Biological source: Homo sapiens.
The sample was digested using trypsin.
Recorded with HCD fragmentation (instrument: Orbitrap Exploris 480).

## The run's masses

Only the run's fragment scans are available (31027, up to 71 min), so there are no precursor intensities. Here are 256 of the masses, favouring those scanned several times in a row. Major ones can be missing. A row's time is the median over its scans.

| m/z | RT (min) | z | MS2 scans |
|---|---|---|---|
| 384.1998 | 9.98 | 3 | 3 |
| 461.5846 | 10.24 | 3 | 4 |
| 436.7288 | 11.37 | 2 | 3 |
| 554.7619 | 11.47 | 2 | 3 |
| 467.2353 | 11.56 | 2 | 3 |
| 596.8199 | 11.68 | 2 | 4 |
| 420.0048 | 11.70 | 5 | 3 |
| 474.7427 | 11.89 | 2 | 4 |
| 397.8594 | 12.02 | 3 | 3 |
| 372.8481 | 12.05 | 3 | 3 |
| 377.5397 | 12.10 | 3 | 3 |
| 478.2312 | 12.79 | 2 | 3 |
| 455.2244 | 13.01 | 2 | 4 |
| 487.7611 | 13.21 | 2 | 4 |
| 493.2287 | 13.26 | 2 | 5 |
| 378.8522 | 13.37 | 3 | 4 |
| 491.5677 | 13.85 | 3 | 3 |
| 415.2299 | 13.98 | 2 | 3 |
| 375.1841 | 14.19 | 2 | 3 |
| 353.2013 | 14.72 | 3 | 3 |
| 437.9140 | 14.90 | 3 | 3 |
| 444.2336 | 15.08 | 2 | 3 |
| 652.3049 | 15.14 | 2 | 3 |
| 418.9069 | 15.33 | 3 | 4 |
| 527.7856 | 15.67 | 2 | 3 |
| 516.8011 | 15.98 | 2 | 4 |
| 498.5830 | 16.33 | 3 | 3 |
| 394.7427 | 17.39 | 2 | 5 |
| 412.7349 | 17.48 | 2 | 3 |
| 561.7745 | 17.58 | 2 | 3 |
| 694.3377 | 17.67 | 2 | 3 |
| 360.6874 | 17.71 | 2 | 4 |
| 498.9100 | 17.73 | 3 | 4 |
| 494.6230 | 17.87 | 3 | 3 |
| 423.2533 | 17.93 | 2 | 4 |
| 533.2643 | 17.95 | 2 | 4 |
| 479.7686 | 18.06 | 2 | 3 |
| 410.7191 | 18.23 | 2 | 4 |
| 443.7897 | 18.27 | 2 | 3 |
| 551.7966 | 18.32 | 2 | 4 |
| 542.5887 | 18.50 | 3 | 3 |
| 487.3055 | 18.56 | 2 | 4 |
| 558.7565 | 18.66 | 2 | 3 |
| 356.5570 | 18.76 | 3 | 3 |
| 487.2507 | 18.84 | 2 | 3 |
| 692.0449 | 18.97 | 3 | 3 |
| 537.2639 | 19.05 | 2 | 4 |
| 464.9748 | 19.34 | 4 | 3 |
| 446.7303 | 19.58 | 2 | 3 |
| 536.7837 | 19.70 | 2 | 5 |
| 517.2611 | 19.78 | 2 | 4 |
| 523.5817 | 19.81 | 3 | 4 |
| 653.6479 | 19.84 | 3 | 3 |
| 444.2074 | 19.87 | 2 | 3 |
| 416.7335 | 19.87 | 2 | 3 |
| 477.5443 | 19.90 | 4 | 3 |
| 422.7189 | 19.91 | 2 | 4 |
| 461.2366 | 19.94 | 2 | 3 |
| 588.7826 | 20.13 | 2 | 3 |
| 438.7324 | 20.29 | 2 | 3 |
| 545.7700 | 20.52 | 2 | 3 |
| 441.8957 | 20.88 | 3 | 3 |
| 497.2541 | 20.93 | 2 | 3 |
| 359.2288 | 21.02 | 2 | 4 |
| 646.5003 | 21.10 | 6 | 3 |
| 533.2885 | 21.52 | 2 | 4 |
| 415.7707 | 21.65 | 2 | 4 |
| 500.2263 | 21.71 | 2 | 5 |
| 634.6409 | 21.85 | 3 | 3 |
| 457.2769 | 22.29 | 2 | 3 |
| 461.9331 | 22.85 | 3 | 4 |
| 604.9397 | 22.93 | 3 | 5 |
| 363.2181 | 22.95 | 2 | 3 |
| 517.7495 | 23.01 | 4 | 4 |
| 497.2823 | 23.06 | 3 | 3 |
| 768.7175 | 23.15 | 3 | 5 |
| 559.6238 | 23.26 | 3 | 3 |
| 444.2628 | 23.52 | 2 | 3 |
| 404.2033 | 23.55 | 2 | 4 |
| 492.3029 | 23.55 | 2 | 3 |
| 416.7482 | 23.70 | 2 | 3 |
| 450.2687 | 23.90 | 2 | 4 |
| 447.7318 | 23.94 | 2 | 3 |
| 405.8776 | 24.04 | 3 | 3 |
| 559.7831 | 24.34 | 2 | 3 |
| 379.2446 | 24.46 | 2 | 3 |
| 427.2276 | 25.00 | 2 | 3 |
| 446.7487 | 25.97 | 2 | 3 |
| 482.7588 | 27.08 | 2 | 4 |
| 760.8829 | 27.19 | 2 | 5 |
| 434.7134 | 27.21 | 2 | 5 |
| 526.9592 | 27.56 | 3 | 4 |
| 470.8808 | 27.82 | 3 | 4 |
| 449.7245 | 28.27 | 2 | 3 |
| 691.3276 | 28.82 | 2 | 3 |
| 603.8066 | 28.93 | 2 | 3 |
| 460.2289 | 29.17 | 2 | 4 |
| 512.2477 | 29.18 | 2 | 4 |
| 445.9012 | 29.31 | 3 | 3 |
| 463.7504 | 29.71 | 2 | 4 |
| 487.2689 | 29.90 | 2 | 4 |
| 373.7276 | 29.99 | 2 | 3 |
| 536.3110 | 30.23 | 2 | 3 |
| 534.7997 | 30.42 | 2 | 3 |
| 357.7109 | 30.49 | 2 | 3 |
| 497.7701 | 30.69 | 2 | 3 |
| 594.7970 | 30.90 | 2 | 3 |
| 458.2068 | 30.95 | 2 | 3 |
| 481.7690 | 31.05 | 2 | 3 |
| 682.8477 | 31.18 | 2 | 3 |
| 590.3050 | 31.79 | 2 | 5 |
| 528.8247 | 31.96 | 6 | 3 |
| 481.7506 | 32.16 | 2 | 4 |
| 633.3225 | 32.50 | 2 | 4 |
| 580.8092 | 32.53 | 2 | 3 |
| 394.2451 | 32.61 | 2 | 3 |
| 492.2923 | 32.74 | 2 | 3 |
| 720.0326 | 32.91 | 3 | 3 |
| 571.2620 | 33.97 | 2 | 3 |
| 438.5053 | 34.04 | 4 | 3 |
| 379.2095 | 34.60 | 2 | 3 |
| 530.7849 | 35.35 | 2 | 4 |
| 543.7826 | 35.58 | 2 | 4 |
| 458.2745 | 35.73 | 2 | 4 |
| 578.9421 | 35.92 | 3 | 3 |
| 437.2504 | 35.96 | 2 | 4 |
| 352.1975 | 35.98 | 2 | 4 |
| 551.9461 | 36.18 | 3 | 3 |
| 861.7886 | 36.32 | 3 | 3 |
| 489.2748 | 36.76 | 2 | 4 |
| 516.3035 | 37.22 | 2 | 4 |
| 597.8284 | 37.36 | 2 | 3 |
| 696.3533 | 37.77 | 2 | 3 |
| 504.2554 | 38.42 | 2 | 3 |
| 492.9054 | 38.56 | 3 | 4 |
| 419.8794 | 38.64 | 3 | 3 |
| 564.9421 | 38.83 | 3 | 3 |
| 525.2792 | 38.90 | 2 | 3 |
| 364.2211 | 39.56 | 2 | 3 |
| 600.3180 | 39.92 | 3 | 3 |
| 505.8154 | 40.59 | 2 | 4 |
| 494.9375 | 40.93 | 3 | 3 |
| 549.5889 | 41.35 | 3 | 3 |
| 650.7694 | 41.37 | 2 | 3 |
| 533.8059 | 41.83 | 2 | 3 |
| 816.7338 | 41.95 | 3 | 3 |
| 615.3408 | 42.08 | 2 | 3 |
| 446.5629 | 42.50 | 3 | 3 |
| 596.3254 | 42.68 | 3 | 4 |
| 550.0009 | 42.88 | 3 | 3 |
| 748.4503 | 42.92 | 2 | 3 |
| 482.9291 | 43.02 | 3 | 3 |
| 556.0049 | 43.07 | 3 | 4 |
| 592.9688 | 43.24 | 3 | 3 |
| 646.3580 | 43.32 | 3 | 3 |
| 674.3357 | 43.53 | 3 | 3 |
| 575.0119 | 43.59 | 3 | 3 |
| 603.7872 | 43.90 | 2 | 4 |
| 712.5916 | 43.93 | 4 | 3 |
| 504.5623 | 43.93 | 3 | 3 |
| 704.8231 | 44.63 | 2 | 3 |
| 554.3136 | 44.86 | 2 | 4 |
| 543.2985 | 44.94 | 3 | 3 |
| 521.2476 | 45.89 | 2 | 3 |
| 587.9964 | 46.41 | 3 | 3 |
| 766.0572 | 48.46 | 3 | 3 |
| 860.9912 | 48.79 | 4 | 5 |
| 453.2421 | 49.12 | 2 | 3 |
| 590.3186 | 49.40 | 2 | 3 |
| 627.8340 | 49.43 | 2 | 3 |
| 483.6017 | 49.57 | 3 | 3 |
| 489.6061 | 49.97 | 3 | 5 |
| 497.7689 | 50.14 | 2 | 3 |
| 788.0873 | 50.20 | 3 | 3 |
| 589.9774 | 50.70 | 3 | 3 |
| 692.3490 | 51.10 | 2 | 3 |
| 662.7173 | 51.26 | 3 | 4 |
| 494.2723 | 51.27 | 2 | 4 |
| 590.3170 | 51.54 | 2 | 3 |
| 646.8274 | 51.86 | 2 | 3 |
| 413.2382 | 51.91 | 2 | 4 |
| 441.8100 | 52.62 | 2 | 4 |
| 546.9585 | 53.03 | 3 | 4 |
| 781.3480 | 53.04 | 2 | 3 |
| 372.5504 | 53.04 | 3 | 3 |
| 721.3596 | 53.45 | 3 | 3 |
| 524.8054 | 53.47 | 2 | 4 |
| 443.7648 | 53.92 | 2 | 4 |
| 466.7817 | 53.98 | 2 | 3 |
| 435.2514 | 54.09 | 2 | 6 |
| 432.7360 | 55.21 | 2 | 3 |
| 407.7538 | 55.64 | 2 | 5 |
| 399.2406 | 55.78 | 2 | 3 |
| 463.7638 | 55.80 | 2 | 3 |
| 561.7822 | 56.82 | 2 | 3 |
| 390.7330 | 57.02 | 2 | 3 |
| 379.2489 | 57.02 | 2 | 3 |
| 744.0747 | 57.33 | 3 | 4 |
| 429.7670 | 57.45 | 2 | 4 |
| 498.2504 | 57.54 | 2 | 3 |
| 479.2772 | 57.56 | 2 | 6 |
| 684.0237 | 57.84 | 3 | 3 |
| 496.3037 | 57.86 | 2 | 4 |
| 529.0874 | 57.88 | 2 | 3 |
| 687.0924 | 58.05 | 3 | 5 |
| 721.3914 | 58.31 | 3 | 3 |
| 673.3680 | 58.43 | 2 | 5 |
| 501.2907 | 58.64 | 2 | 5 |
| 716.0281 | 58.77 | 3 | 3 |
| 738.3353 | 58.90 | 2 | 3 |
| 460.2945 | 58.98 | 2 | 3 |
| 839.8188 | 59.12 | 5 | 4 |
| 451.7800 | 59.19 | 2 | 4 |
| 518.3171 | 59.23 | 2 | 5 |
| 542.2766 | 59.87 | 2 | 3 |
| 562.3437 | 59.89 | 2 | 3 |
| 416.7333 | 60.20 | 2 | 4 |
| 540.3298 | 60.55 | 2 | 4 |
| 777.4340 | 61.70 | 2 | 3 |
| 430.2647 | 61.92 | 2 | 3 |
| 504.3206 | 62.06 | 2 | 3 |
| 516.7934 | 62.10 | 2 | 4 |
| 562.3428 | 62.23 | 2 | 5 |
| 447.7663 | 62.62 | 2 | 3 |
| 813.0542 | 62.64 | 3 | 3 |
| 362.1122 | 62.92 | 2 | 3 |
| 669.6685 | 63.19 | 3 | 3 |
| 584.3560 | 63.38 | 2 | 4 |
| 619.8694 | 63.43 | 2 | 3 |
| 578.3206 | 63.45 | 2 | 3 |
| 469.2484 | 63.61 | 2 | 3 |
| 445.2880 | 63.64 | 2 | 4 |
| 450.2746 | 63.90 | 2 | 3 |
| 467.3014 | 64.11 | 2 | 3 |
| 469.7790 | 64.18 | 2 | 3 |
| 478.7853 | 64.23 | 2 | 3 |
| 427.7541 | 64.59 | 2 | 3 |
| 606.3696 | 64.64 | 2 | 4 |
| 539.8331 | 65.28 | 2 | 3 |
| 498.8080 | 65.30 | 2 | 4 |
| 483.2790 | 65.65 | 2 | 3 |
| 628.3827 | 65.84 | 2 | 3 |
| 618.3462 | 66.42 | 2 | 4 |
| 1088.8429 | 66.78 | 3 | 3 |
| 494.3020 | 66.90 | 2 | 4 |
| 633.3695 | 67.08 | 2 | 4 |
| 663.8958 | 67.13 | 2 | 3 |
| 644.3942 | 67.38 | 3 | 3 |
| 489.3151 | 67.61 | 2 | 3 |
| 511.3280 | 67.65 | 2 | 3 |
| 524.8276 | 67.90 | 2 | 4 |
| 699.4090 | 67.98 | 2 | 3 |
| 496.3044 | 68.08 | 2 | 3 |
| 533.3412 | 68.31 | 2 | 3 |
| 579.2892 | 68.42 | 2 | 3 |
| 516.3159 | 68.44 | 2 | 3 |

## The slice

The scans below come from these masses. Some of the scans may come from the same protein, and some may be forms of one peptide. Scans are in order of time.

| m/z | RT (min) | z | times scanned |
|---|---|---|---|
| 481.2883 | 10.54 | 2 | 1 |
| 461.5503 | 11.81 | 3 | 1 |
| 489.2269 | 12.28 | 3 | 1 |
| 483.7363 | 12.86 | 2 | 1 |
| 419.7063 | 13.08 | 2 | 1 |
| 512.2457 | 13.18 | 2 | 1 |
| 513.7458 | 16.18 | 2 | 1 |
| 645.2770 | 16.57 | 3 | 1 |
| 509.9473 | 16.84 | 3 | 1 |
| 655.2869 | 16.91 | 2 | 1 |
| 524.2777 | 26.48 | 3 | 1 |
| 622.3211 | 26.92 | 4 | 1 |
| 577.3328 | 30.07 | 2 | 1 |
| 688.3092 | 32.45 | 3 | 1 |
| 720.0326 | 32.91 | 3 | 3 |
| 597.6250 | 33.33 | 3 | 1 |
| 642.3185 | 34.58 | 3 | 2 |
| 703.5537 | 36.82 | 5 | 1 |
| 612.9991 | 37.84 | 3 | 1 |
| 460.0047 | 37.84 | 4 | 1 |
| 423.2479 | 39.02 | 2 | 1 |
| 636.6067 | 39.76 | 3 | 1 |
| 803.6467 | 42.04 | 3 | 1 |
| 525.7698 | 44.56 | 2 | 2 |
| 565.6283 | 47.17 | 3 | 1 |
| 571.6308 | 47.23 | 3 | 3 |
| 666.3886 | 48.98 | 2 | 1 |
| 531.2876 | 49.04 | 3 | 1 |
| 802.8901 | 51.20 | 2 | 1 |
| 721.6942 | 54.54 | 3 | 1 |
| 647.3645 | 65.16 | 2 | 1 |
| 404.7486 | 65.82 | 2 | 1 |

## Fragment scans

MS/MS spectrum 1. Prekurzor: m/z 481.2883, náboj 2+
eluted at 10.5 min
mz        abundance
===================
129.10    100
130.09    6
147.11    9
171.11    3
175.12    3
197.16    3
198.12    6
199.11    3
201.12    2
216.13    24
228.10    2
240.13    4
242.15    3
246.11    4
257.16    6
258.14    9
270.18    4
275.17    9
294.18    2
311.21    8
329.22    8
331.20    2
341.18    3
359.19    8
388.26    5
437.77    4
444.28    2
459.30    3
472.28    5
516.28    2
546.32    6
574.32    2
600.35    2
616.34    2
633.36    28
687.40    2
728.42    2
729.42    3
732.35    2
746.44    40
Identified fragments:
147.11,y1
275.17,y2
388.26,y3
459.30,y4
546.32,y5
633.36,y6
746.44,y7
437.77,y8^2+
216.13,b2
329.22,b3
574.32,b6
687.40,b7
129.10,y1-H2O
130.09,y1-NH3
257.16,y2-H2O
258.14,y2-NH3
616.34,y6-NH3
728.42,y7-H2O
198.12,b2-H2O
199.11,b2-NH3
311.21,b3-H2O
472.28,prec-H2O^2+
201.12,internal LS
228.10,internal SSA-H2O
242.15,internal LQ
246.11,internal SSA
359.19,internal LSSA
Possible peptides: {"SKLSSALQK": 0.99}
Protein: Tuftelin-interacting protein 11 (TFIP11, Q9UBB9)

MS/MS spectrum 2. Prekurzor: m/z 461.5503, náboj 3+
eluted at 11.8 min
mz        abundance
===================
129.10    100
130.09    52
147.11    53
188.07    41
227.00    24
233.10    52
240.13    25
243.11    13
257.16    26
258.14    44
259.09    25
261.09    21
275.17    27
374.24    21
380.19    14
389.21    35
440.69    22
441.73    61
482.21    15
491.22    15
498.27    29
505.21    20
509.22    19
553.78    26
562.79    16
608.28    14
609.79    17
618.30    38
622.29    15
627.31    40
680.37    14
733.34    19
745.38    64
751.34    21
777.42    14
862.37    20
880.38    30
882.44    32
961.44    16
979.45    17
Identified fragments:
147.11,y1
275.17,y2
374.24,y3
745.38,y6
882.44,y7
441.73,y7^2+
498.27,y8^2+
562.79,y9^2+
618.30,y10^2+
440.69,b7^2+
505.21,b8^2+
129.10,y1-H2O
130.09,y1-NH3
257.16,y2-H2O
258.14,y2-NH3
553.78,y9-H2O^2+
609.79,y10-NH3^2+
243.11,internal NQ
380.19,internal ELH
Possible peptides: {"M(ox)E(-h2o)ELHNQEVQK": 0.60, "M(ox)EE(-h2o)LHNQEVQK": 0.30}
The doubt is over which residue is modified.
Protein: Non-POU domain-containing octamer-binding protein (NONO, Q15233)

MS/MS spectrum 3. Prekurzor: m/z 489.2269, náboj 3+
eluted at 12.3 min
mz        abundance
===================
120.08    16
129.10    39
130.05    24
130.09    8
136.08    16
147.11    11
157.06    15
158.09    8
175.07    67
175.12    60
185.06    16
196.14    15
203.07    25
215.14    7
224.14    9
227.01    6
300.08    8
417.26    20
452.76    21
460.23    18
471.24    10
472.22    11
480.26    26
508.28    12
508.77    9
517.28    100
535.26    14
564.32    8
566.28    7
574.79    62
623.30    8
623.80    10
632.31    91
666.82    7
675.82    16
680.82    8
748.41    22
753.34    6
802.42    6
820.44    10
Identified fragments:
175.12,y1
417.26,y4
564.32,y5
748.41,y7
452.76,y8^2+
517.28,y9^2+
574.79,y10^2+
632.31,y11^2+
675.82,y12^2+
203.07,b2
158.09,y1-NH3
508.28,y9-H2O^2+
508.77,y9-NH3^2+
566.28,y10-NH3^2+
623.30,y11-H2O^2+
623.80,y11-NH3^2+
666.82,y12-H2O^2+
185.06,b2-H2O
300.08,b3-H2O
175.07,a2
120.08,imm. F
Possible peptides: {"DSDDERPSFGGKR": 0.99}
Protein: Tuftelin-interacting protein 11 (TFIP11, Q9UBB9)

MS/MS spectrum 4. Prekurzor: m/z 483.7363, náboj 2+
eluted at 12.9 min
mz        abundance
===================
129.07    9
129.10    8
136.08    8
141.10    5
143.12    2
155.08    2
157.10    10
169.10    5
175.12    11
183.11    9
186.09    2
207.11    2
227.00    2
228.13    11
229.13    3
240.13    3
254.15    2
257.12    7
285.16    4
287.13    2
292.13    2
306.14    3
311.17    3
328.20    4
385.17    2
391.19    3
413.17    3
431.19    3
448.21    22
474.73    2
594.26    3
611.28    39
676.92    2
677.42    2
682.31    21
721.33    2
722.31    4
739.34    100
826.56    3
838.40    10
Identified fragments:
175.12,y1
391.19,y3
448.21,y4
611.28,y5
306.14,y5^2+
682.31,y6
739.34,y7
838.40,y8
129.07,b2
228.13,b3
285.16,b4
287.13,y2-NH3
431.19,y4-NH3
594.26,y5-NH3
721.33,y7-H2O
722.31,y7-NH3
474.73,prec-H2O^2+
129.10,internal VG-CO
157.10,internal VG
292.13,internal GAY
136.08,imm. Y
Possible peptides: {"GAVGAYGSER": 0.99}
Protein: Tuftelin-interacting protein 11 (TFIP11, Q9UBB9)

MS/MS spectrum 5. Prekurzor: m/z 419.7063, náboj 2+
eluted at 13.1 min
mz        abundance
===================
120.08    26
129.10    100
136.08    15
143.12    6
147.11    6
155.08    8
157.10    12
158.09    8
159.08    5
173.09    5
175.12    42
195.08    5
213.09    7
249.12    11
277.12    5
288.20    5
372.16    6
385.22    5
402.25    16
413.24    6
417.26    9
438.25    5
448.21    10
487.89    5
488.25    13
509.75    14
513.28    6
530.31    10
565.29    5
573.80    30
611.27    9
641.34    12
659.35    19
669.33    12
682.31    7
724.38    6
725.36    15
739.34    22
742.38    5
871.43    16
Compared with scan 4, the neutral mass is about 128.06 Da lighter. The peaks in common include scan 4's y1, y5, y6 and y7. Shifted by that mass: scan 4's b4 to 157.10 (b2 here).
Identified fragments:
175.12,y1
611.27,y5
682.31,y6
739.34,y7
157.10,b2
448.21,b5
158.09,y1-NH3
129.10,a2
136.08,imm. Y
Possible peptides: {"VGAYGSER": 0.99}
Protein: Tuftelin-interacting protein 11 (TFIP11, Q9UBB9)

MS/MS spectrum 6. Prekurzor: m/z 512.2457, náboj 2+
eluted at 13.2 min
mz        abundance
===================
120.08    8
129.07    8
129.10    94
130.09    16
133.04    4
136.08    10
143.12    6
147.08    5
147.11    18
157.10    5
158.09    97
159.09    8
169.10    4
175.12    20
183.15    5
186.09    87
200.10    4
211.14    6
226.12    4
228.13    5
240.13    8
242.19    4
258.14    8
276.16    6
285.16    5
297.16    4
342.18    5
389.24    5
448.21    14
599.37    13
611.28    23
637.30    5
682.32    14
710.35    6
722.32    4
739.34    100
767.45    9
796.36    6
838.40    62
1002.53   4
Against scan 4, the neutral mass is about 57.02 Da heavier. The peaks in common include scan 4's y1, y4, y5, y6, y7 and y8. Moved by the same mass: scan 4's b2 to 186.09, b3 to 285.16, b4 to 342.18.
Identified fragments:
175.12,y1
448.21,y4
611.28,y5
682.32,y6
739.34,y7
838.40,y8
186.09,b2
285.16,b3
342.18,b4
722.32,y7-NH3
158.09,a2
129.07,internal GA
129.10,internal VG-CO
157.10,internal VG
228.13,internal AVG
136.08,imm. Y
159.09,a2 isotope
Possible peptides: {"(cam)-GAVGAYGSER": 0.70}
Protein: Tuftelin-interacting protein 11 (TFIP11, Q9UBB9), if the peptide is right

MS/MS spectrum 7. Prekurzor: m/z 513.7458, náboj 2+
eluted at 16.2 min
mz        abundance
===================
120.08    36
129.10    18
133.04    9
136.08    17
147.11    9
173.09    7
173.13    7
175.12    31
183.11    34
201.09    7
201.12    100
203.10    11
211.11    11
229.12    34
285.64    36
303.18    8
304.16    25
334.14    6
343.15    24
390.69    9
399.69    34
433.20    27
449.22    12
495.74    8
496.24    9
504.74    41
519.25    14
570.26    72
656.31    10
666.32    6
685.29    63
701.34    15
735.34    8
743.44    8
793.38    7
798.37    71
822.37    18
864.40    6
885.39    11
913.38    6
Identified fragments:
175.12,y1
304.16,y2
433.20,y3
570.26,y4
285.64,y4^2+
685.29,y5
343.15,y5^2+
798.37,y6
399.69,y6^2+
449.22,y7^2+
229.12,b2
334.14,y5-H2O^2+
390.69,y6-H2O^2+
211.11,b2-H2O
201.12,a2
504.74,prec-H2O^2+
Possible peptides: {"EVLDHEER": 0.99}
Protein: Tuftelin-interacting protein 11 (TFIP11, Q9UBB9)

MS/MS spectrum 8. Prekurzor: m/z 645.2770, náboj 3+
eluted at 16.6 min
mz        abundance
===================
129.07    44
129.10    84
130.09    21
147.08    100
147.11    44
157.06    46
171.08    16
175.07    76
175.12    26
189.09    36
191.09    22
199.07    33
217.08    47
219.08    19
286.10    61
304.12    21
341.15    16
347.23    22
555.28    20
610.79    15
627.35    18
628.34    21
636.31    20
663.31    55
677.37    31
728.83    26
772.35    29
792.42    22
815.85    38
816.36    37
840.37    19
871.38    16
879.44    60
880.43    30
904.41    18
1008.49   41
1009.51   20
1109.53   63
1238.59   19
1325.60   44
Identified fragments:
147.11,y1
347.23,y3
677.37,y6
792.42,y7
879.44,y8
1008.49,y9
1109.53,y10
555.28,y10^2+
1238.59,y11
1325.60,y12
663.31,y12^2+
728.83,y13^2+
772.35,y14^2+
815.85,y15^2+
175.07,b2
304.12,b3
129.10,y1-H2O
130.09,y1-NH3
610.79,y11-H2O^2+
871.38,y16-H2O^2+
157.06,b2-H2O
286.10,b3-H2O
147.08,a2
189.09,internal SE-CO
191.09,internal SM-CO
199.07,internal SE-H2O
217.08,internal SE
219.08,internal SM
Possible peptides: {"SSESSMSETESDSKDSLK": 0.99}
Protein: Protein FAM133B (FAM133B, Q5BKY9)

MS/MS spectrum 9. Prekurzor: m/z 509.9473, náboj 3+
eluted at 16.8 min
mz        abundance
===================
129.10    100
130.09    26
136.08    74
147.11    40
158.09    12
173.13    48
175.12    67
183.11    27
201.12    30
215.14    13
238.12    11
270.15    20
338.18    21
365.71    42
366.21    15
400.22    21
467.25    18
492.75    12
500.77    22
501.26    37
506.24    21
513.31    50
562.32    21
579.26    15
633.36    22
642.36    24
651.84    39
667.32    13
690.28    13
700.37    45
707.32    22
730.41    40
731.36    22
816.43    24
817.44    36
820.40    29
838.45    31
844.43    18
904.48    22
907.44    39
Identified fragments:
147.11,y1
651.84,y11^2+
700.37,y12^2+
467.25,y12^3+
270.15,b5^2+
129.10,y1-H2O
130.09,y1-NH3
Possible peptides: {"KPPTDEELKETIK": 0.90}
Protein: Protein DEK (DEK, P35659)
Further peaks fit a co-eluting peptide: LSLQESESK, 2+, precursor 510.76. Ions: b2 201.12, y5 579.26, y6 707.32, y7 820.40, y8 907.44

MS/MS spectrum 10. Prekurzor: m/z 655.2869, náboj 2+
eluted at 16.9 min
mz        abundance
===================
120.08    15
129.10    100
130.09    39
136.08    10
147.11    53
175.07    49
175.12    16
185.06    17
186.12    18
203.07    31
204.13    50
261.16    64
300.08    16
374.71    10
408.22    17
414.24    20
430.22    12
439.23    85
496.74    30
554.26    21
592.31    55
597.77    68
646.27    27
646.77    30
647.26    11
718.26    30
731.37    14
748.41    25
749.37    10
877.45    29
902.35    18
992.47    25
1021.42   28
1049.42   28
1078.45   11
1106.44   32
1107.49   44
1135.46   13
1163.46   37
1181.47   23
Against scan 3, this peptide measures about 156.10 Da lighter. Recurring here: that scan's b2. Moved by the same mass, divided by the ion's charge: that scan's y4 to 261.16 (y3 here), y5 to 408.22 (y4 here), y7 to 592.31 (y6 here), y8^2+ to 374.71 (y7^2+ here), y9^2+ to 439.23 (y8^2+ here).
Identified fragments:
147.11,y1
204.13,y2
261.16,y3
408.22,y4
592.31,y6
748.41,y7
374.71,y7^2+
877.45,y8
439.23,y8^2+
992.47,y9
496.74,y9^2+
554.26,y10^2+
597.77,y11^2+
203.07,b2
718.26,b6
902.35,b8
1049.42,b9
1106.44,b10
1163.46,b11
129.10,y1-H2O
130.09,y1-NH3
186.12,y2-H2O
430.22,y8-H2O^2+
185.06,b2-H2O
300.08,b3-H2O
175.07,a2
1021.42,a9
1078.45,a10
1135.46,a11
646.27,prec-H2O^2+
646.77,prec-NH3^2+
120.08,imm. F
Possible peptides: {"DSDDERPSFGGK": 0.99}
Protein: Tuftelin-interacting protein 11 (TFIP11, Q9UBB9)

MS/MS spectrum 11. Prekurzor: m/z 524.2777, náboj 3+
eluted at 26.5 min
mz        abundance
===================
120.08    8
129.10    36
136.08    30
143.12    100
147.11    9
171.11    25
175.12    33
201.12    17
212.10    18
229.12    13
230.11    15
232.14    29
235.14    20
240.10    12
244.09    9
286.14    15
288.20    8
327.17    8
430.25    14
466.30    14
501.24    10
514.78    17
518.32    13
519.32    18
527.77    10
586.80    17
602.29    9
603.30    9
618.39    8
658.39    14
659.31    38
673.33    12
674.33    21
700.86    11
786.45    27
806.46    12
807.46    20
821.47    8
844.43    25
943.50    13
Identified fragments:
175.12,y1
232.14,y2
501.24,y5
602.29,y6
659.31,y7
844.43,y8
943.50,y9
586.80,y11^2+
700.86,y13^2+
171.11,b2
286.14,b3
527.77,y10-NH3^2+
143.12,a2
201.12,internal ID-CO
212.10,internal TQ-H2O
229.12,internal ID
230.11,internal TQ
Possible peptides: {"GIDLTQVK(cam)GTGPDGR": 0.90}
Protein: Dihydrolipoyllysine-residue acetyltransferase component of pyruvate dehydrogenase complex, mitochondrial (DLAT, P10515)

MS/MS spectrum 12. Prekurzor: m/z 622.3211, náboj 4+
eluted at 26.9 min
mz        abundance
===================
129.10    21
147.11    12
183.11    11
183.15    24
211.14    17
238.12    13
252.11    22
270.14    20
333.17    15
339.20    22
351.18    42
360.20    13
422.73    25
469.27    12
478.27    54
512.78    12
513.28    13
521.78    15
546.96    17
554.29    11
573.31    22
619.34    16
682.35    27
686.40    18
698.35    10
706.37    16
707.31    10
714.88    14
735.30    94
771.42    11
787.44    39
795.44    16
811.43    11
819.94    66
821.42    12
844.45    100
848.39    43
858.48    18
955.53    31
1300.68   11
Identified fragments:
147.11,y1
619.34,y6
844.45,y8
422.73,y8^2+
1300.68,y12
714.88,y13^2+
771.42,y14^2+
819.94,y15^2+
546.96,y15^3+
252.11,b2
351.18,b3
735.30,b7
848.39,b8
129.10,y1-H2O
706.37,y13-NH3^2+
811.43,y15-NH3^2+
333.17,b3-H2O
707.31,a7
183.15,internal LP-CO
211.14,internal LP
339.20,internal PLQ
554.29,internal PLQSQ
682.35,internal PLQSQQ
Possible peptides: {"HNVPDDGLPLQSQQLPQSGKEAK": 0.90}
Protein: Tuftelin-interacting protein 11 (TFIP11, Q9UBB9)

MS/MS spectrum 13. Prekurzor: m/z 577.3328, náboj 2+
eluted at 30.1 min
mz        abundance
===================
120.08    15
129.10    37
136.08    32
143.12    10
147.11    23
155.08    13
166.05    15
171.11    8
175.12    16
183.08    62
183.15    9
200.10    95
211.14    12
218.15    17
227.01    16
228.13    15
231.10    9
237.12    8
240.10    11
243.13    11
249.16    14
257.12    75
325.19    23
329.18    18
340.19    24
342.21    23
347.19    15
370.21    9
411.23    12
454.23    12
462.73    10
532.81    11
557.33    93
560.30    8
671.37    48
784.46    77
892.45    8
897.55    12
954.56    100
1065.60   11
Identified fragments:
147.11,y1
218.15,y2
347.19,y3
557.33,y5
671.37,y6
784.46,y7
954.56,y9
200.10,b2
257.12,b3
370.21,b4
129.10,y1-H2O
329.18,y3-H2O
1065.60,y10-NH3
532.81,y10-H2O^2+
183.08,b2-NH3
240.10,b3-NH3
342.21,a4
143.12,internal GI-CO
171.11,internal GI
183.15,internal PI-CO
211.14,internal PI
228.13,internal IN
243.13,internal IE
325.19,internal INP
340.19,internal PIE
411.23,internal PIEA
454.23,internal NPIE
Possible peptides: {"AQGIINPIEAK": 0.99}
Protein: Tuftelin-interacting protein 11 (TFIP11, Q9UBB9)

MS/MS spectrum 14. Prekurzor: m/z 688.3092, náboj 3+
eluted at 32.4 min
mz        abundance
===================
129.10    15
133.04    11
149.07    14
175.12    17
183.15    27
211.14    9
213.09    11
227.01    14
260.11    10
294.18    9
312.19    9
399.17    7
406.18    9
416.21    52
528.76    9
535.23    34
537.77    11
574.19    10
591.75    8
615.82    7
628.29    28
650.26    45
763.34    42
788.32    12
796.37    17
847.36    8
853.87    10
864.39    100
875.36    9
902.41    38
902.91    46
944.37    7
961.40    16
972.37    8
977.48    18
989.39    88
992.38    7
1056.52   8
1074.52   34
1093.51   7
Identified fragments:
175.12,y1
406.18,y3
535.23,y4
650.26,y5
763.34,y6
864.39,y7
977.48,y8
1074.52,y9
537.77,y9^2+
416.21,b3
628.29,b5
788.32,b6
989.39,b8
847.36,y7-NH3
1056.52,y9-H2O
528.76,y9-H2O^2+
972.37,b8-NH3
591.75,b10-NH3^2+
961.40,a8
183.15,internal PL-CO
211.14,internal PL
213.09,internal PD
260.11,internal MQ
294.18,internal PLT-H2O
312.19,internal PLT
574.19,internal PDC(cam)SN
133.04,imm. C(cam)
Possible peptides: {"RMQPDC(cam)SNPLTLDEC(cam)AR": 0.99}
Protein: Tuftelin-interacting protein 11 (TFIP11, Q9UBB9)

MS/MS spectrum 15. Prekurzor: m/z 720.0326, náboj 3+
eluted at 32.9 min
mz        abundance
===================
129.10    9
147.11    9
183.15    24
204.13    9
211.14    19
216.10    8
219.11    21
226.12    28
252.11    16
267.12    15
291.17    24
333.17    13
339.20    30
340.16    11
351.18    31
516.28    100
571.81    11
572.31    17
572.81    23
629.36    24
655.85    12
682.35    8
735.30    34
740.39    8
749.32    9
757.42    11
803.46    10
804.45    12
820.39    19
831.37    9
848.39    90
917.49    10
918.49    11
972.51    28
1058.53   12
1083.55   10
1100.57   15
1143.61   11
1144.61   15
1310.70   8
Against scan 12, the neutral mass is about 328.18 Da lighter. The peaks in common include scan 12's b2, b3, b7, b8 and y1. Moved by the same mass, divided by the ion's charge: that scan's y6 to 291.17 (y3 here), y8 to 516.28 (y5 here), y12 to 972.51 (y9 here), y15^2+ to 655.85 (y12^2+ here).
Identified fragments:
147.11,y1
204.13,y2
291.17,y3
516.28,y5
629.36,y6
757.42,y7
972.51,y9
1100.57,y10
1310.70,y12
655.85,y12^2+
252.11,b2
351.18,b3
735.30,b7
848.39,b8
1058.53,b10
129.10,y1-H2O
740.39,y7-NH3
1083.55,y10-NH3
333.17,b3-H2O
831.37,b8-NH3
820.39,a8
183.15,internal LP-CO
211.14,internal LP
216.10,internal QS
226.12,internal PQ
339.20,internal PLQ
682.35,internal PLQSQQ
Possible peptides: {"HNVPDDGLPLQSQQLPQSGK": 0.99}
Protein: Tuftelin-interacting protein 11 (TFIP11, Q9UBB9)

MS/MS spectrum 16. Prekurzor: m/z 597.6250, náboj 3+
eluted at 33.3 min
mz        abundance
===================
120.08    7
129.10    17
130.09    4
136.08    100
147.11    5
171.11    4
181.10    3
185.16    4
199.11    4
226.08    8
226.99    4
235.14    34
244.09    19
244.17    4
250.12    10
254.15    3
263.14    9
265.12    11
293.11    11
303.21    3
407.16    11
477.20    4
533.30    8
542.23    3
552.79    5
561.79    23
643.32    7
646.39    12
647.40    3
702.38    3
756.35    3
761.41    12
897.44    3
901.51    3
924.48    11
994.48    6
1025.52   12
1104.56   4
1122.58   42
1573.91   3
Identified fragments:
147.11,y1
303.21,y2
533.30,y4
646.39,y5
761.41,y6
924.48,y7
1025.52,y8
1122.58,y9
561.79,y9^2+
643.32,y10^2+
263.14,b2
129.10,y1-H2O
130.09,y1-NH3
1104.56,y9-H2O
552.79,y9-H2O^2+
756.35,y12-NH3^2+
235.14,a2
171.11,internal PT-CO
181.10,internal PT-H2O
199.11,internal PT
226.08,internal EN-H2O
244.09,internal EN
265.12,internal TY
293.11,internal YE
407.16,internal YEN
477.20,internal PTYD
136.08,imm. Y
Possible peptides: {"VYENYPTYDLTERK": 0.99}
Protein: Protein DEK (DEK, P35659)

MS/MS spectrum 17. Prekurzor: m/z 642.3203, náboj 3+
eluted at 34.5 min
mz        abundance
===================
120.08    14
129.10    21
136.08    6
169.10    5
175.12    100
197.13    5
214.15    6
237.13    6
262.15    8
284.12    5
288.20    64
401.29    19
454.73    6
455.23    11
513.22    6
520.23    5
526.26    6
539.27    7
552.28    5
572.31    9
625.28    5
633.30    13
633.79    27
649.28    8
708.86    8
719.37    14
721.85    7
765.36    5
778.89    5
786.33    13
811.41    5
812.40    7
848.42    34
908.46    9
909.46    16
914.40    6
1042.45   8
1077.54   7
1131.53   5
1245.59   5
Identified fragments:
175.12,y1
288.20,y2
401.29,y3
552.28,y4
909.46,y7
455.23,y7^2+
1077.54,y9
539.27,y9^2+
572.31,b6
719.37,b7
848.42,b8
1131.53,b11
1245.59,b12
169.10,b2-NH3
284.12,internal PAD
526.26,internal PADNK
120.08,imm. F
Possible peptides: {"KGTVEGFEPADNKC(triox)LLR": 0.90}
Protein: Signal recognition particle 14 kDa protein (SRP14, P37108)

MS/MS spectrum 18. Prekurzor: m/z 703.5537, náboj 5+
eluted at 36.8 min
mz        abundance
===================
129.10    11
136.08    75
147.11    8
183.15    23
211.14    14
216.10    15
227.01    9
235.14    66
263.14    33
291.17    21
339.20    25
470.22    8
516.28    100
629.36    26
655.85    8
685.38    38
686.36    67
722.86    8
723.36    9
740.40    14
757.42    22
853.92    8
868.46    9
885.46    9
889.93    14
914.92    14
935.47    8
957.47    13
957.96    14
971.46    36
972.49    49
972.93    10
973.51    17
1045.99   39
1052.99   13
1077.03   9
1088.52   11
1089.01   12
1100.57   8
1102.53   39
Against scan 15, the neutral mass is about 1355.66 Da heavier. Shared peaks include that scan's y1, y3, y5, y6, y7, y10 and y12^2+.
Identified fragments:
147.11,y1
291.17,y3
516.28,y5
629.36,y6
757.42,y7
1100.57,y10
655.85,y12^2+
263.14,b2
853.92,b14^2+
1045.99,b18^2+
1102.53,b19^2+
129.10,y1-H2O
740.40,y7-NH3
868.46,y8-NH3
235.14,a2
183.15,internal LP-CO
211.14,internal LP
216.10,internal SQ
339.20,internal PLQ
136.08,imm. Y
Possible peptides: {"VYYSYSQISHKHNVPDDGLPLQSQQLPQSGK": 0.90}
Protein: Tuftelin-interacting protein 11 (TFIP11, Q9UBB9)

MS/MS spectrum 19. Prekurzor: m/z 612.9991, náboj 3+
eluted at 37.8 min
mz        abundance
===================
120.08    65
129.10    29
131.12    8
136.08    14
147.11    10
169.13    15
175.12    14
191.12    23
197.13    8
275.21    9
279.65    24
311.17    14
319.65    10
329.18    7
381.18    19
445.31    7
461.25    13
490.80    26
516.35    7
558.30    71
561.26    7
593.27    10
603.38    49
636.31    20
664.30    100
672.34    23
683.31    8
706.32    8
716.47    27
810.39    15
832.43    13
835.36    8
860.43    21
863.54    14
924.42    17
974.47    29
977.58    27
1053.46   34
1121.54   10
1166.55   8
Identified fragments:
147.11,y1
275.21,y2
445.31,y4
516.35,y5
603.38,y6
716.47,y7
863.54,y8
977.58,y9
593.27,b5
664.30,b6
381.18,b7^2+
860.43,b8
974.47,b9
1121.54,b10
129.10,y1-H2O
636.31,a6
832.43,a8
169.13,internal PV-CO
197.13,internal PV
311.17,internal PVN
329.18,internal ISAG
120.08,imm. F
136.08,imm. Y
Possible peptides: {"ARDYSAPVNFISAGLKK": 0.90}
Protein: Tuftelin-interacting protein 11 (TFIP11, Q9UBB9)
Further peaks fit a co-eluting peptide: AFTGREFDELNPSAQR, 3+, precursor 613.30. Ions: y1 175.12, y4 461.25, y5 558.30, y6 672.34, b8 924.42, b9 1053.46, b10 1166.55

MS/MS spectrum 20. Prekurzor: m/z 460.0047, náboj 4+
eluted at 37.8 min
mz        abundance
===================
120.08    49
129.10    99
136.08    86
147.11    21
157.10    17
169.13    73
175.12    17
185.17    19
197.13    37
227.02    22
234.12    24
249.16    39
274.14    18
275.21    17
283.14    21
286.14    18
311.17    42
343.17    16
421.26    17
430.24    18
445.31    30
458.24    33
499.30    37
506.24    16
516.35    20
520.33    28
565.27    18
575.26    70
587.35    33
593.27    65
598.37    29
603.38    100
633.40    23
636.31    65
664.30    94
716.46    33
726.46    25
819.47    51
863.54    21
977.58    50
The same neutral mass as scan 19, in a different charge state and at about the same time. The peaks in common include scan 19's y1, y2, y4, y5, y6, y7, y8 and y9.
Identified fragments:
147.11,y1
275.21,y2
445.31,y4
516.35,y5
603.38,y6
716.46,y7
863.54,y8
977.58,y9
587.35,y11^2+
343.17,b3
506.24,b4
593.27,b5
664.30,b6
129.10,y1-H2O
575.26,b5-H2O
565.27,a5
636.31,a6
169.13,internal PV-CO
197.13,internal PV
311.17,internal PVN
458.24,internal PVNF
120.08,imm. F
136.08,imm. Y
Possible peptides: {"ARDYSAPVNFISAGLKK": 0.99}
Protein: Tuftelin-interacting protein 11 (TFIP11, Q9UBB9)

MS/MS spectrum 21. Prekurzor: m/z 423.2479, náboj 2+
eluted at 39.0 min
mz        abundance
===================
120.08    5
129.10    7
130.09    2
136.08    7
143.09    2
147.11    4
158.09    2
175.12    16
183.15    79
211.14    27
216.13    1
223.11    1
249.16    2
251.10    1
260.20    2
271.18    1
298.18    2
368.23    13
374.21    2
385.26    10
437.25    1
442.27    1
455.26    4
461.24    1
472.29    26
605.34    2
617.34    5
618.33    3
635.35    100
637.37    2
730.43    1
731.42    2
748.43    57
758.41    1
Identified fragments:
175.12,y1
385.26,y3
472.29,y4
635.35,y5
748.43,y6
211.14,b2
374.21,b3
461.24,b4
158.09,y1-NH3
271.18,y2-NH3
368.23,y3-NH3
455.26,y4-NH3
617.34,y5-H2O
618.33,y5-NH3
730.43,y6-H2O
183.15,a2
223.11,internal YS-CO
251.10,internal YS
298.18,internal SPI
136.08,imm. Y
Possible peptides: {"PLYSPIR": 0.99}
Protein: Tuftelin-interacting protein 11 (TFIP11, Q9UBB9)

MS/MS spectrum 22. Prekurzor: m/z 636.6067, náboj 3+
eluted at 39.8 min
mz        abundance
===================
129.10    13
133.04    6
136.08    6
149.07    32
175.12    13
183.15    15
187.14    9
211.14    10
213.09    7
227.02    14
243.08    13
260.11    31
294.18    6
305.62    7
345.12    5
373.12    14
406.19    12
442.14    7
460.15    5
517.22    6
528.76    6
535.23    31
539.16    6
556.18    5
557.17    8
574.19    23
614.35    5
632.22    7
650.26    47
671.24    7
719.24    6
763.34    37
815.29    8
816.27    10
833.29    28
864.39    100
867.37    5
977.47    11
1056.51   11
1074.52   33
Identified fragments:
175.12,y1
406.19,y3
535.23,y4
650.26,y5
763.34,y6
864.39,y7
977.47,y8
1074.52,y9
260.11,b2
632.22,b5
719.24,b6
833.29,b7
517.22,y4-H2O
1056.51,y9-H2O
528.76,y9-H2O^2+
243.08,b2-NH3
815.29,b7-H2O
816.27,b7-NH3
183.15,internal PL-CO
211.14,internal PL
213.09,internal PD
373.12,internal PDC(cam)
460.15,internal PDC(cam)S
574.19,internal PDC(cam)SN
671.24,internal PDC(cam)SNP
133.04,imm. C(cam)
Possible peptides: {"MQPDC(cam)SNPLTLDEC(cam)AR at M+1": 0.99}
Protein: Tuftelin-interacting protein 11 (TFIP11, Q9UBB9)

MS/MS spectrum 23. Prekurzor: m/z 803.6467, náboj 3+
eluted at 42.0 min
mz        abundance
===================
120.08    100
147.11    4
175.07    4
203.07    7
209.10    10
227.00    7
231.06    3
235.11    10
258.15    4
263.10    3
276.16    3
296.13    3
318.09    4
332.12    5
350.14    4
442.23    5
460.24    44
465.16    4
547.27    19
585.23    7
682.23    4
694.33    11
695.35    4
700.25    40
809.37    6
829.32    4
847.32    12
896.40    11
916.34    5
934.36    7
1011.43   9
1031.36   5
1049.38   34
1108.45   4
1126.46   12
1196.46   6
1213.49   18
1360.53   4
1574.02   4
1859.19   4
Identified fragments:
147.11,y1
276.16,y2
460.24,y4
547.27,y5
694.33,y6
809.37,y7
896.40,y8
1011.43,y9
1126.46,y10
1213.49,y11
1360.53,y12
209.10,b2
296.13,b3
585.23,b6
700.25,b7
847.32,b8
934.36,b9
1049.38,b10
1196.46,b11
258.15,y2-H2O
442.23,y4-H2O
1108.45,y10-H2O
682.23,b7-H2O
829.32,b8-H2O
916.34,b9-H2O
1031.36,b10-H2O
175.07,internal SS
203.07,internal SD
231.06,internal DD
235.11,internal FS
263.10,internal DF
318.09,internal SDD
332.12,internal DFS-H2O
350.14,internal DFS
465.16,internal SDDF
120.08,imm. F
Possible peptides: {"HASSSDDFSDFSDDSDFSPSEK": 0.99}
Protein: Zinc finger CCCH domain-containing protein 4 (ZC3H4, Q9UPT8)

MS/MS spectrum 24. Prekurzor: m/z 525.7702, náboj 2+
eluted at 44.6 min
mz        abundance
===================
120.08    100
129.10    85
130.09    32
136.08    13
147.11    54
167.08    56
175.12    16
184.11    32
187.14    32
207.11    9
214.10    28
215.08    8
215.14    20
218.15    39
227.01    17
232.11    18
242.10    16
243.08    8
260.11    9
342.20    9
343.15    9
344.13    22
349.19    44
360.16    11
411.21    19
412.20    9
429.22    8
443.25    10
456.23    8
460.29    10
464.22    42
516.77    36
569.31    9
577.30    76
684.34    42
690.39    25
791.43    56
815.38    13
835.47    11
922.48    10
Identified fragments:
147.11,y1
218.15,y2
349.19,y3
464.22,y4
577.30,y5
690.39,y6
791.43,y7
922.48,y8
260.11,b2
129.10,y1-H2O
130.09,y1-NH3
242.10,b2-H2O
243.08,b2-NH3
343.15,b3-H2O
344.13,b3-NH3
456.23,b4-H2O
569.31,b5-H2O
684.34,b6-H2O
815.38,b7-H2O
232.11,a2
516.77,prec-H2O^2+
187.14,internal TL-CO
215.14,internal TL
342.20,internal LLD
360.16,internal LDM
443.25,internal TLLD
Possible peptides: {"QMTLLDMAK": 0.99}
Protein: Tyrosine-protein kinase BAZ1B (BAZ1B, Q9UIG0)

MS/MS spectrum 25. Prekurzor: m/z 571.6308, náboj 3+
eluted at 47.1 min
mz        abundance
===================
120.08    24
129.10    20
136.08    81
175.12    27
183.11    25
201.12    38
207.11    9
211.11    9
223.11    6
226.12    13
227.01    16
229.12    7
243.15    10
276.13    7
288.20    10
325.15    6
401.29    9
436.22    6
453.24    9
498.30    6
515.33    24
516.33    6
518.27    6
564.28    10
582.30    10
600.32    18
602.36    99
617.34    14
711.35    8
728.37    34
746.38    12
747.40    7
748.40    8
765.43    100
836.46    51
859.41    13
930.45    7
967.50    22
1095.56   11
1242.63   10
Identified fragments:
175.12,y1
288.20,y2
401.29,y3
515.33,y4
602.36,y5
765.43,y6
836.46,y7
967.50,y8
1095.56,y9
1242.63,y10
229.12,b2
746.38,b6
498.30,y4-NH3
748.40,y6-NH3
211.11,b2-H2O
325.15,b3-H2O
453.24,b4-H2O
600.32,b5-H2O
728.37,b6-H2O
859.41,b7-H2O
930.45,b8-H2O
201.12,a2
243.15,internal NK
276.13,internal FQ
518.27,internal NKFQ
120.08,imm. F
136.08,imm. Y
Possible peptides: {"EVNKFQMAYSNLLR": 0.99}
Protein: Signal recognition particle 14 kDa protein (SRP14, P37108)

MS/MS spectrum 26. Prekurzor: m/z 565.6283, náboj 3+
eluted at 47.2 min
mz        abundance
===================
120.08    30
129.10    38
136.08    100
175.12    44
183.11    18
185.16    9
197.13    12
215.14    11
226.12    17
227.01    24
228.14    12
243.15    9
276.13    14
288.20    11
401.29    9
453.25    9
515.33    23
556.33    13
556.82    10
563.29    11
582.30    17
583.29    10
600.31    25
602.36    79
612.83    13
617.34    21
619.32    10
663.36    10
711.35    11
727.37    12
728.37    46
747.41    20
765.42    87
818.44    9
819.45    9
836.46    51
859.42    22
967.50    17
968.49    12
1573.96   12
Relative to scan 25, the neutral mass is about 18.01 Da lighter. Shared peaks include scan 25's y1, y2, y3, y4, y5, y6, y7 and y8. Moved by the same mass: scan 25's b6 to 728.37.
Identified fragments:
175.12,y1
288.20,y2
401.29,y3
515.33,y4
602.36,y5
765.42,y6
836.46,y7
967.50,y8
453.25,b4
600.31,b5
728.37,b6
859.42,b7
747.41,y6-H2O
582.30,b5-H2O
583.29,b5-NH3
711.35,b6-NH3
183.11,a2
228.14,internal NL
243.15,internal NK
276.13,internal FQ
120.08,imm. F
136.08,imm. Y
Possible peptides: {"(pyro)-EVNKFQMAYSNLLR": 0.70}
Protein: Signal recognition particle 14 kDa protein (SRP14, P37108), if the peptide is right

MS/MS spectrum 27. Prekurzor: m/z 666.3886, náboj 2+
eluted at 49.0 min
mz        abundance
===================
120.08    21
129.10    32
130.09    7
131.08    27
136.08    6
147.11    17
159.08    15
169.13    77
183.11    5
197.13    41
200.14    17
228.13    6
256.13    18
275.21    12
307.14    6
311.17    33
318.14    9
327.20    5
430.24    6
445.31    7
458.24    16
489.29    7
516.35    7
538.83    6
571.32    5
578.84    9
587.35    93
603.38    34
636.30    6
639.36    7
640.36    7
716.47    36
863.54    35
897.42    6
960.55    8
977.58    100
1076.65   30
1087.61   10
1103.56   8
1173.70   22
Relative to scan 19, this peptide measures about 505.21 Da lighter. Recurring here: scan 19's y1, y2, y4, y5, y6, y7, y8 and y9.
Identified fragments:
147.11,y1
275.21,y2
445.31,y4
516.35,y5
603.38,y6
716.47,y7
863.54,y8
977.58,y9
489.29,y9^2+
1076.65,y10
538.83,y10^2+
1173.70,y11
587.35,y11^2+
159.08,b2
256.13,b3
129.10,y1-H2O
130.09,y1-NH3
960.55,y9-NH3
578.84,y11-NH3^2+
131.08,a2
228.13,a3
169.13,internal PV-CO
197.13,internal PV
311.17,internal PVN
458.24,internal PVNF
571.32,internal PVNFI
120.08,imm. F
Possible peptides: {"SAPVNFISAGLKK": 0.99}
Protein: Tuftelin-interacting protein 11 (TFIP11, Q9UBB9)

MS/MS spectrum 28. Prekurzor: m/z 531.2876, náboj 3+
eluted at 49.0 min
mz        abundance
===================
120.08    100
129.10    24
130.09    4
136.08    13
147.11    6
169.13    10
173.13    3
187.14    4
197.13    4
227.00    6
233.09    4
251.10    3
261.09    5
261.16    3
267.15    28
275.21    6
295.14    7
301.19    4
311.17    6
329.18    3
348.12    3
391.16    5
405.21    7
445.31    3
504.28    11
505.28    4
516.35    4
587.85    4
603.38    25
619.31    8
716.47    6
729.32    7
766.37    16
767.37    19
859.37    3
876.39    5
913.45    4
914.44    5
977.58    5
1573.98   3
Against scan 19, this peptide measures about 245.13 Da lighter. Shared peaks include that scan's y1, y2, y4, y5, y6, y7 and y9. Moved by the same mass: that scan's b9 to 729.32 (b7 here), b10 to 876.39 (b8 here).
Identified fragments:
147.11,y1
275.21,y2
445.31,y4
516.35,y5
603.38,y6
716.47,y7
977.58,y9
261.09,b2
348.12,b3
729.32,b7
876.39,b8
129.10,y1-H2O
130.09,y1-NH3
233.09,a2
169.13,internal PV-CO
197.13,internal PV
251.10,internal YS
261.16,internal FI
311.17,internal PVN
329.18,internal ISAG
120.08,imm. F
136.08,imm. Y
Possible peptides: {"D(-h2o)YSAPVNFISAGLKK": 0.80, "DYS(-h2o)APVNFISAGLKK": 0.05}
The doubt is over which residue is modified.
Protein: Tuftelin-interacting protein 11 (TFIP11, Q9UBB9)

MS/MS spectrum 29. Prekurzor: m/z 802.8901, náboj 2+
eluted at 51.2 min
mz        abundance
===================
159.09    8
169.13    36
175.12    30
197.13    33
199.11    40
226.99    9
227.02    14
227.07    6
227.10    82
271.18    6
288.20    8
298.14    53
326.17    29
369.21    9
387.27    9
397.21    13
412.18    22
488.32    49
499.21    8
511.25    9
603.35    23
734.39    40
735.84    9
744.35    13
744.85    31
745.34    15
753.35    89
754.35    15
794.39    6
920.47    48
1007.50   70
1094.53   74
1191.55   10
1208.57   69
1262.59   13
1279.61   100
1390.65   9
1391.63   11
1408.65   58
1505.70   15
Identified fragments:
175.12,y1
288.20,y2
387.27,y3
488.32,y4
603.35,y5
734.39,y6
920.47,y7
1007.50,y8
1094.53,y9
1208.57,y10
1279.61,y11
1408.65,y12
1505.70,y13
753.35,y13^2+
197.13,b2
326.17,b3
397.21,b4
511.25,b5
271.18,y2-NH3
1191.55,y10-NH3
1262.59,y11-NH3
1390.65,y12-H2O
1391.63,y12-NH3
744.35,y13-H2O^2+
744.85,y13-NH3^2+
169.13,a2
369.21,a4
199.11,internal PE-CO
227.10,internal PE
298.14,internal PEA
412.18,internal PEAN
499.21,internal PEANS
159.09,imm. W
Possible peptides: {"VPEANSSWMDTVIR": 0.99}
Protein: Dihydrolipoyllysine-residue acetyltransferase component of pyruvate dehydrogenase complex, mitochondrial (DLAT, P10515)

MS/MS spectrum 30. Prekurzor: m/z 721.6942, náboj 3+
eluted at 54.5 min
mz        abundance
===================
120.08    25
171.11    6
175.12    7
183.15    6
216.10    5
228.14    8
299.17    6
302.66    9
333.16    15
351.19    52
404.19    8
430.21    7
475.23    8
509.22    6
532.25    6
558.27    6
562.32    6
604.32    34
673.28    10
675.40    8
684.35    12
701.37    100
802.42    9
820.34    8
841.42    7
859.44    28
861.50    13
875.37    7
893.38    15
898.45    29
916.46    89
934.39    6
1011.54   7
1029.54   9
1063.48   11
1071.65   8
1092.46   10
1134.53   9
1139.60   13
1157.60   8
Identified fragments:
175.12,y1
604.32,y5
302.66,y5^2+
701.37,y6
351.19,y6^2+
802.42,y7
859.44,y8
916.46,y9
1029.54,y10
1157.60,y12
333.16,b3
404.19,b4
475.23,b5
893.38,b9
1063.48,b11
1134.53,b12
684.35,y6-NH3
841.42,y8-H2O
898.45,y9-H2O
1011.54,y10-H2O
1139.60,y12-H2O
558.27,b6-H2O
875.37,b9-H2O
171.11,internal GI
216.10,internal GGT
228.14,internal GIG
299.17,internal GIGA
430.21,internal PAFN
120.08,imm. F
Possible peptides: {"FGQAATMEGIGAIGGTPPAFNR": 0.99}
Protein: Non-POU domain-containing octamer-binding protein (NONO, Q15233)
Further peaks fit a co-eluting peptide: REEEEFNTGPLSVLTQSVK, 3+, precursor 721.70. Ions: y5 562.32, b5 673.28, y6 675.40, b6 820.34, y8 861.50, b7 934.39, b9 1092.46

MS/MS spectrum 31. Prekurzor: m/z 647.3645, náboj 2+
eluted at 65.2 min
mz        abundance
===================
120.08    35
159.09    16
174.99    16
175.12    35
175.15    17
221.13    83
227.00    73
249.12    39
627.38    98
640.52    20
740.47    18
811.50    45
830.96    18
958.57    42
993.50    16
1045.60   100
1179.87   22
Identified fragments:
175.12,y1
627.38,y5
740.47,y6
811.50,y7
958.57,y8
1045.60,y9
249.12,b2
221.13,a2
120.08,imm. F
Possible peptides: {"TFSFAIPLIER": 0.99}
Protein: ATP-dependent RNA helicase DDX50 (DDX50, Q9BQ39)

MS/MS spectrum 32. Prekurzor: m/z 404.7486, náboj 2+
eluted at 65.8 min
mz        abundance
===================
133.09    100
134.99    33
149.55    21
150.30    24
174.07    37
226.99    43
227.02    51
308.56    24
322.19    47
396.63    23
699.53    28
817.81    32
Identified fragments: nothing assigned
Possible peptides: no reliable match

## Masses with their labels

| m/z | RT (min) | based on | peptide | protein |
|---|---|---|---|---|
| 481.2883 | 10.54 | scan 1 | SKLSSALQK | TFIP11 |
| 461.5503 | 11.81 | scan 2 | M(ox)E(-h2o)ELHNQEVQK (site uncertain) | NONO |
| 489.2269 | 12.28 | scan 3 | DSDDERPSFGGKR | TFIP11 |
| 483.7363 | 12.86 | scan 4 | GAVGAYGSER | TFIP11 |
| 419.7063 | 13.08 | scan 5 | VGAYGSER | TFIP11 |
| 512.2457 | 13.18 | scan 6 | (cam)-GAVGAYGSER (uncertain) | TFIP11, if the peptide is right |
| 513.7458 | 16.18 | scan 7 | EVLDHEER | TFIP11 |
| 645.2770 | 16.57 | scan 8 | SSESSMSETESDSKDSLK | FAM133B |
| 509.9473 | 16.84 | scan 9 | KPPTDEELKETIK | DEK |
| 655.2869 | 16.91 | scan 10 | DSDDERPSFGGK | TFIP11 |
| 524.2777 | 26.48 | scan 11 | GIDLTQVK(cam)GTGPDGR | DLAT |
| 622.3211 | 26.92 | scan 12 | HNVPDDGLPLQSQQLPQSGKEAK | TFIP11 |
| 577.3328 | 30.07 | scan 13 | AQGIINPIEAK | TFIP11 |
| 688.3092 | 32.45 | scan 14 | RMQPDC(cam)SNPLTLDEC(cam)AR | TFIP11 |
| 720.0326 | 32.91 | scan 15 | HNVPDDGLPLQSQQLPQSGK | TFIP11 |
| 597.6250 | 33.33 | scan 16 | VYENYPTYDLTERK | DEK |
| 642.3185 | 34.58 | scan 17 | KGTVEGFEPADNKC(triox)LLR | SRP14 |
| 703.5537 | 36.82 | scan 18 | VYYSYSQISHKHNVPDDGLPLQSQQLPQSGK | TFIP11 |
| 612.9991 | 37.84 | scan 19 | ARDYSAPVNFISAGLKK | TFIP11 |
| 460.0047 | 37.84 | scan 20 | ARDYSAPVNFISAGLKK | TFIP11 |
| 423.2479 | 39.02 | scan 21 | PLYSPIR | TFIP11 |
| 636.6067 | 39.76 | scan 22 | MQPDC(cam)SNPLTLDEC(cam)AR at M+1 | TFIP11 |
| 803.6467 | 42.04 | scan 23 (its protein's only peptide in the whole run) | HASSSDDFSDFSDDSDFSPSEK | ZC3H4 (rests on one peptide) |
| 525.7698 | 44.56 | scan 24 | QMTLLDMAK | BAZ1B |
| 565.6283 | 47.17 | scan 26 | (pyro)-EVNKFQMAYSNLLR (uncertain) | SRP14, if the peptide is right |
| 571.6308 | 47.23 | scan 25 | EVNKFQMAYSNLLR | SRP14 |
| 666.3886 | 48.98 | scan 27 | SAPVNFISAGLKK | TFIP11 |
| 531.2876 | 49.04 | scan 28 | D(-h2o)YSAPVNFISAGLKK (site uncertain) | TFIP11 |
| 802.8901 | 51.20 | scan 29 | VPEANSSWMDTVIR | DLAT |
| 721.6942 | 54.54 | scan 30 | FGQAATMEGIGAIGGTPPAFNR | NONO |
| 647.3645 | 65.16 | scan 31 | TFSFAIPLIER | DDX50 |
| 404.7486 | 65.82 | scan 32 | unknown | - |

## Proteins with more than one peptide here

- Scans 1, 3, 4, 5, 7, 10, 12, 13, 14, 15, 18, 19, 20, 21, 22, 27 and 28: 16 peptides of Tuftelin-interacting protein 11 (TFIP11, Q9UBB9). These scans cover residues 58-87, 172-182, 188-197, 278-311, 361-368, 386-402 and 565-580 of its 837 residues. Scan 6 may belong here too.
- Scans 2 and 30: 2 peptides of Non-POU domain-containing octamer-binding protein (NONO, Q15233). These scans cover residues 326-336 and 435-456 of its 471 residues.
- Scans 9 and 16: 2 peptides of Protein DEK (DEK, P35659). These scans cover residues 318-330 and 350-363 of its 375 residues.
- Scans 11 and 29: 2 peptides of Dihydrolipoyllysine-residue acetyltransferase component of pyruvate dehydrogenase complex, mitochondrial (DLAT, P10515). These scans cover residues 369-383 and 491-504 of its 647 residues.
- Scans 17 and 25: 2 peptides of Signal recognition particle 14 kDa protein (SRP14, P37108). These scans cover residues 43-59 and 75-88 of its 136 residues. Scan 26 may belong here too.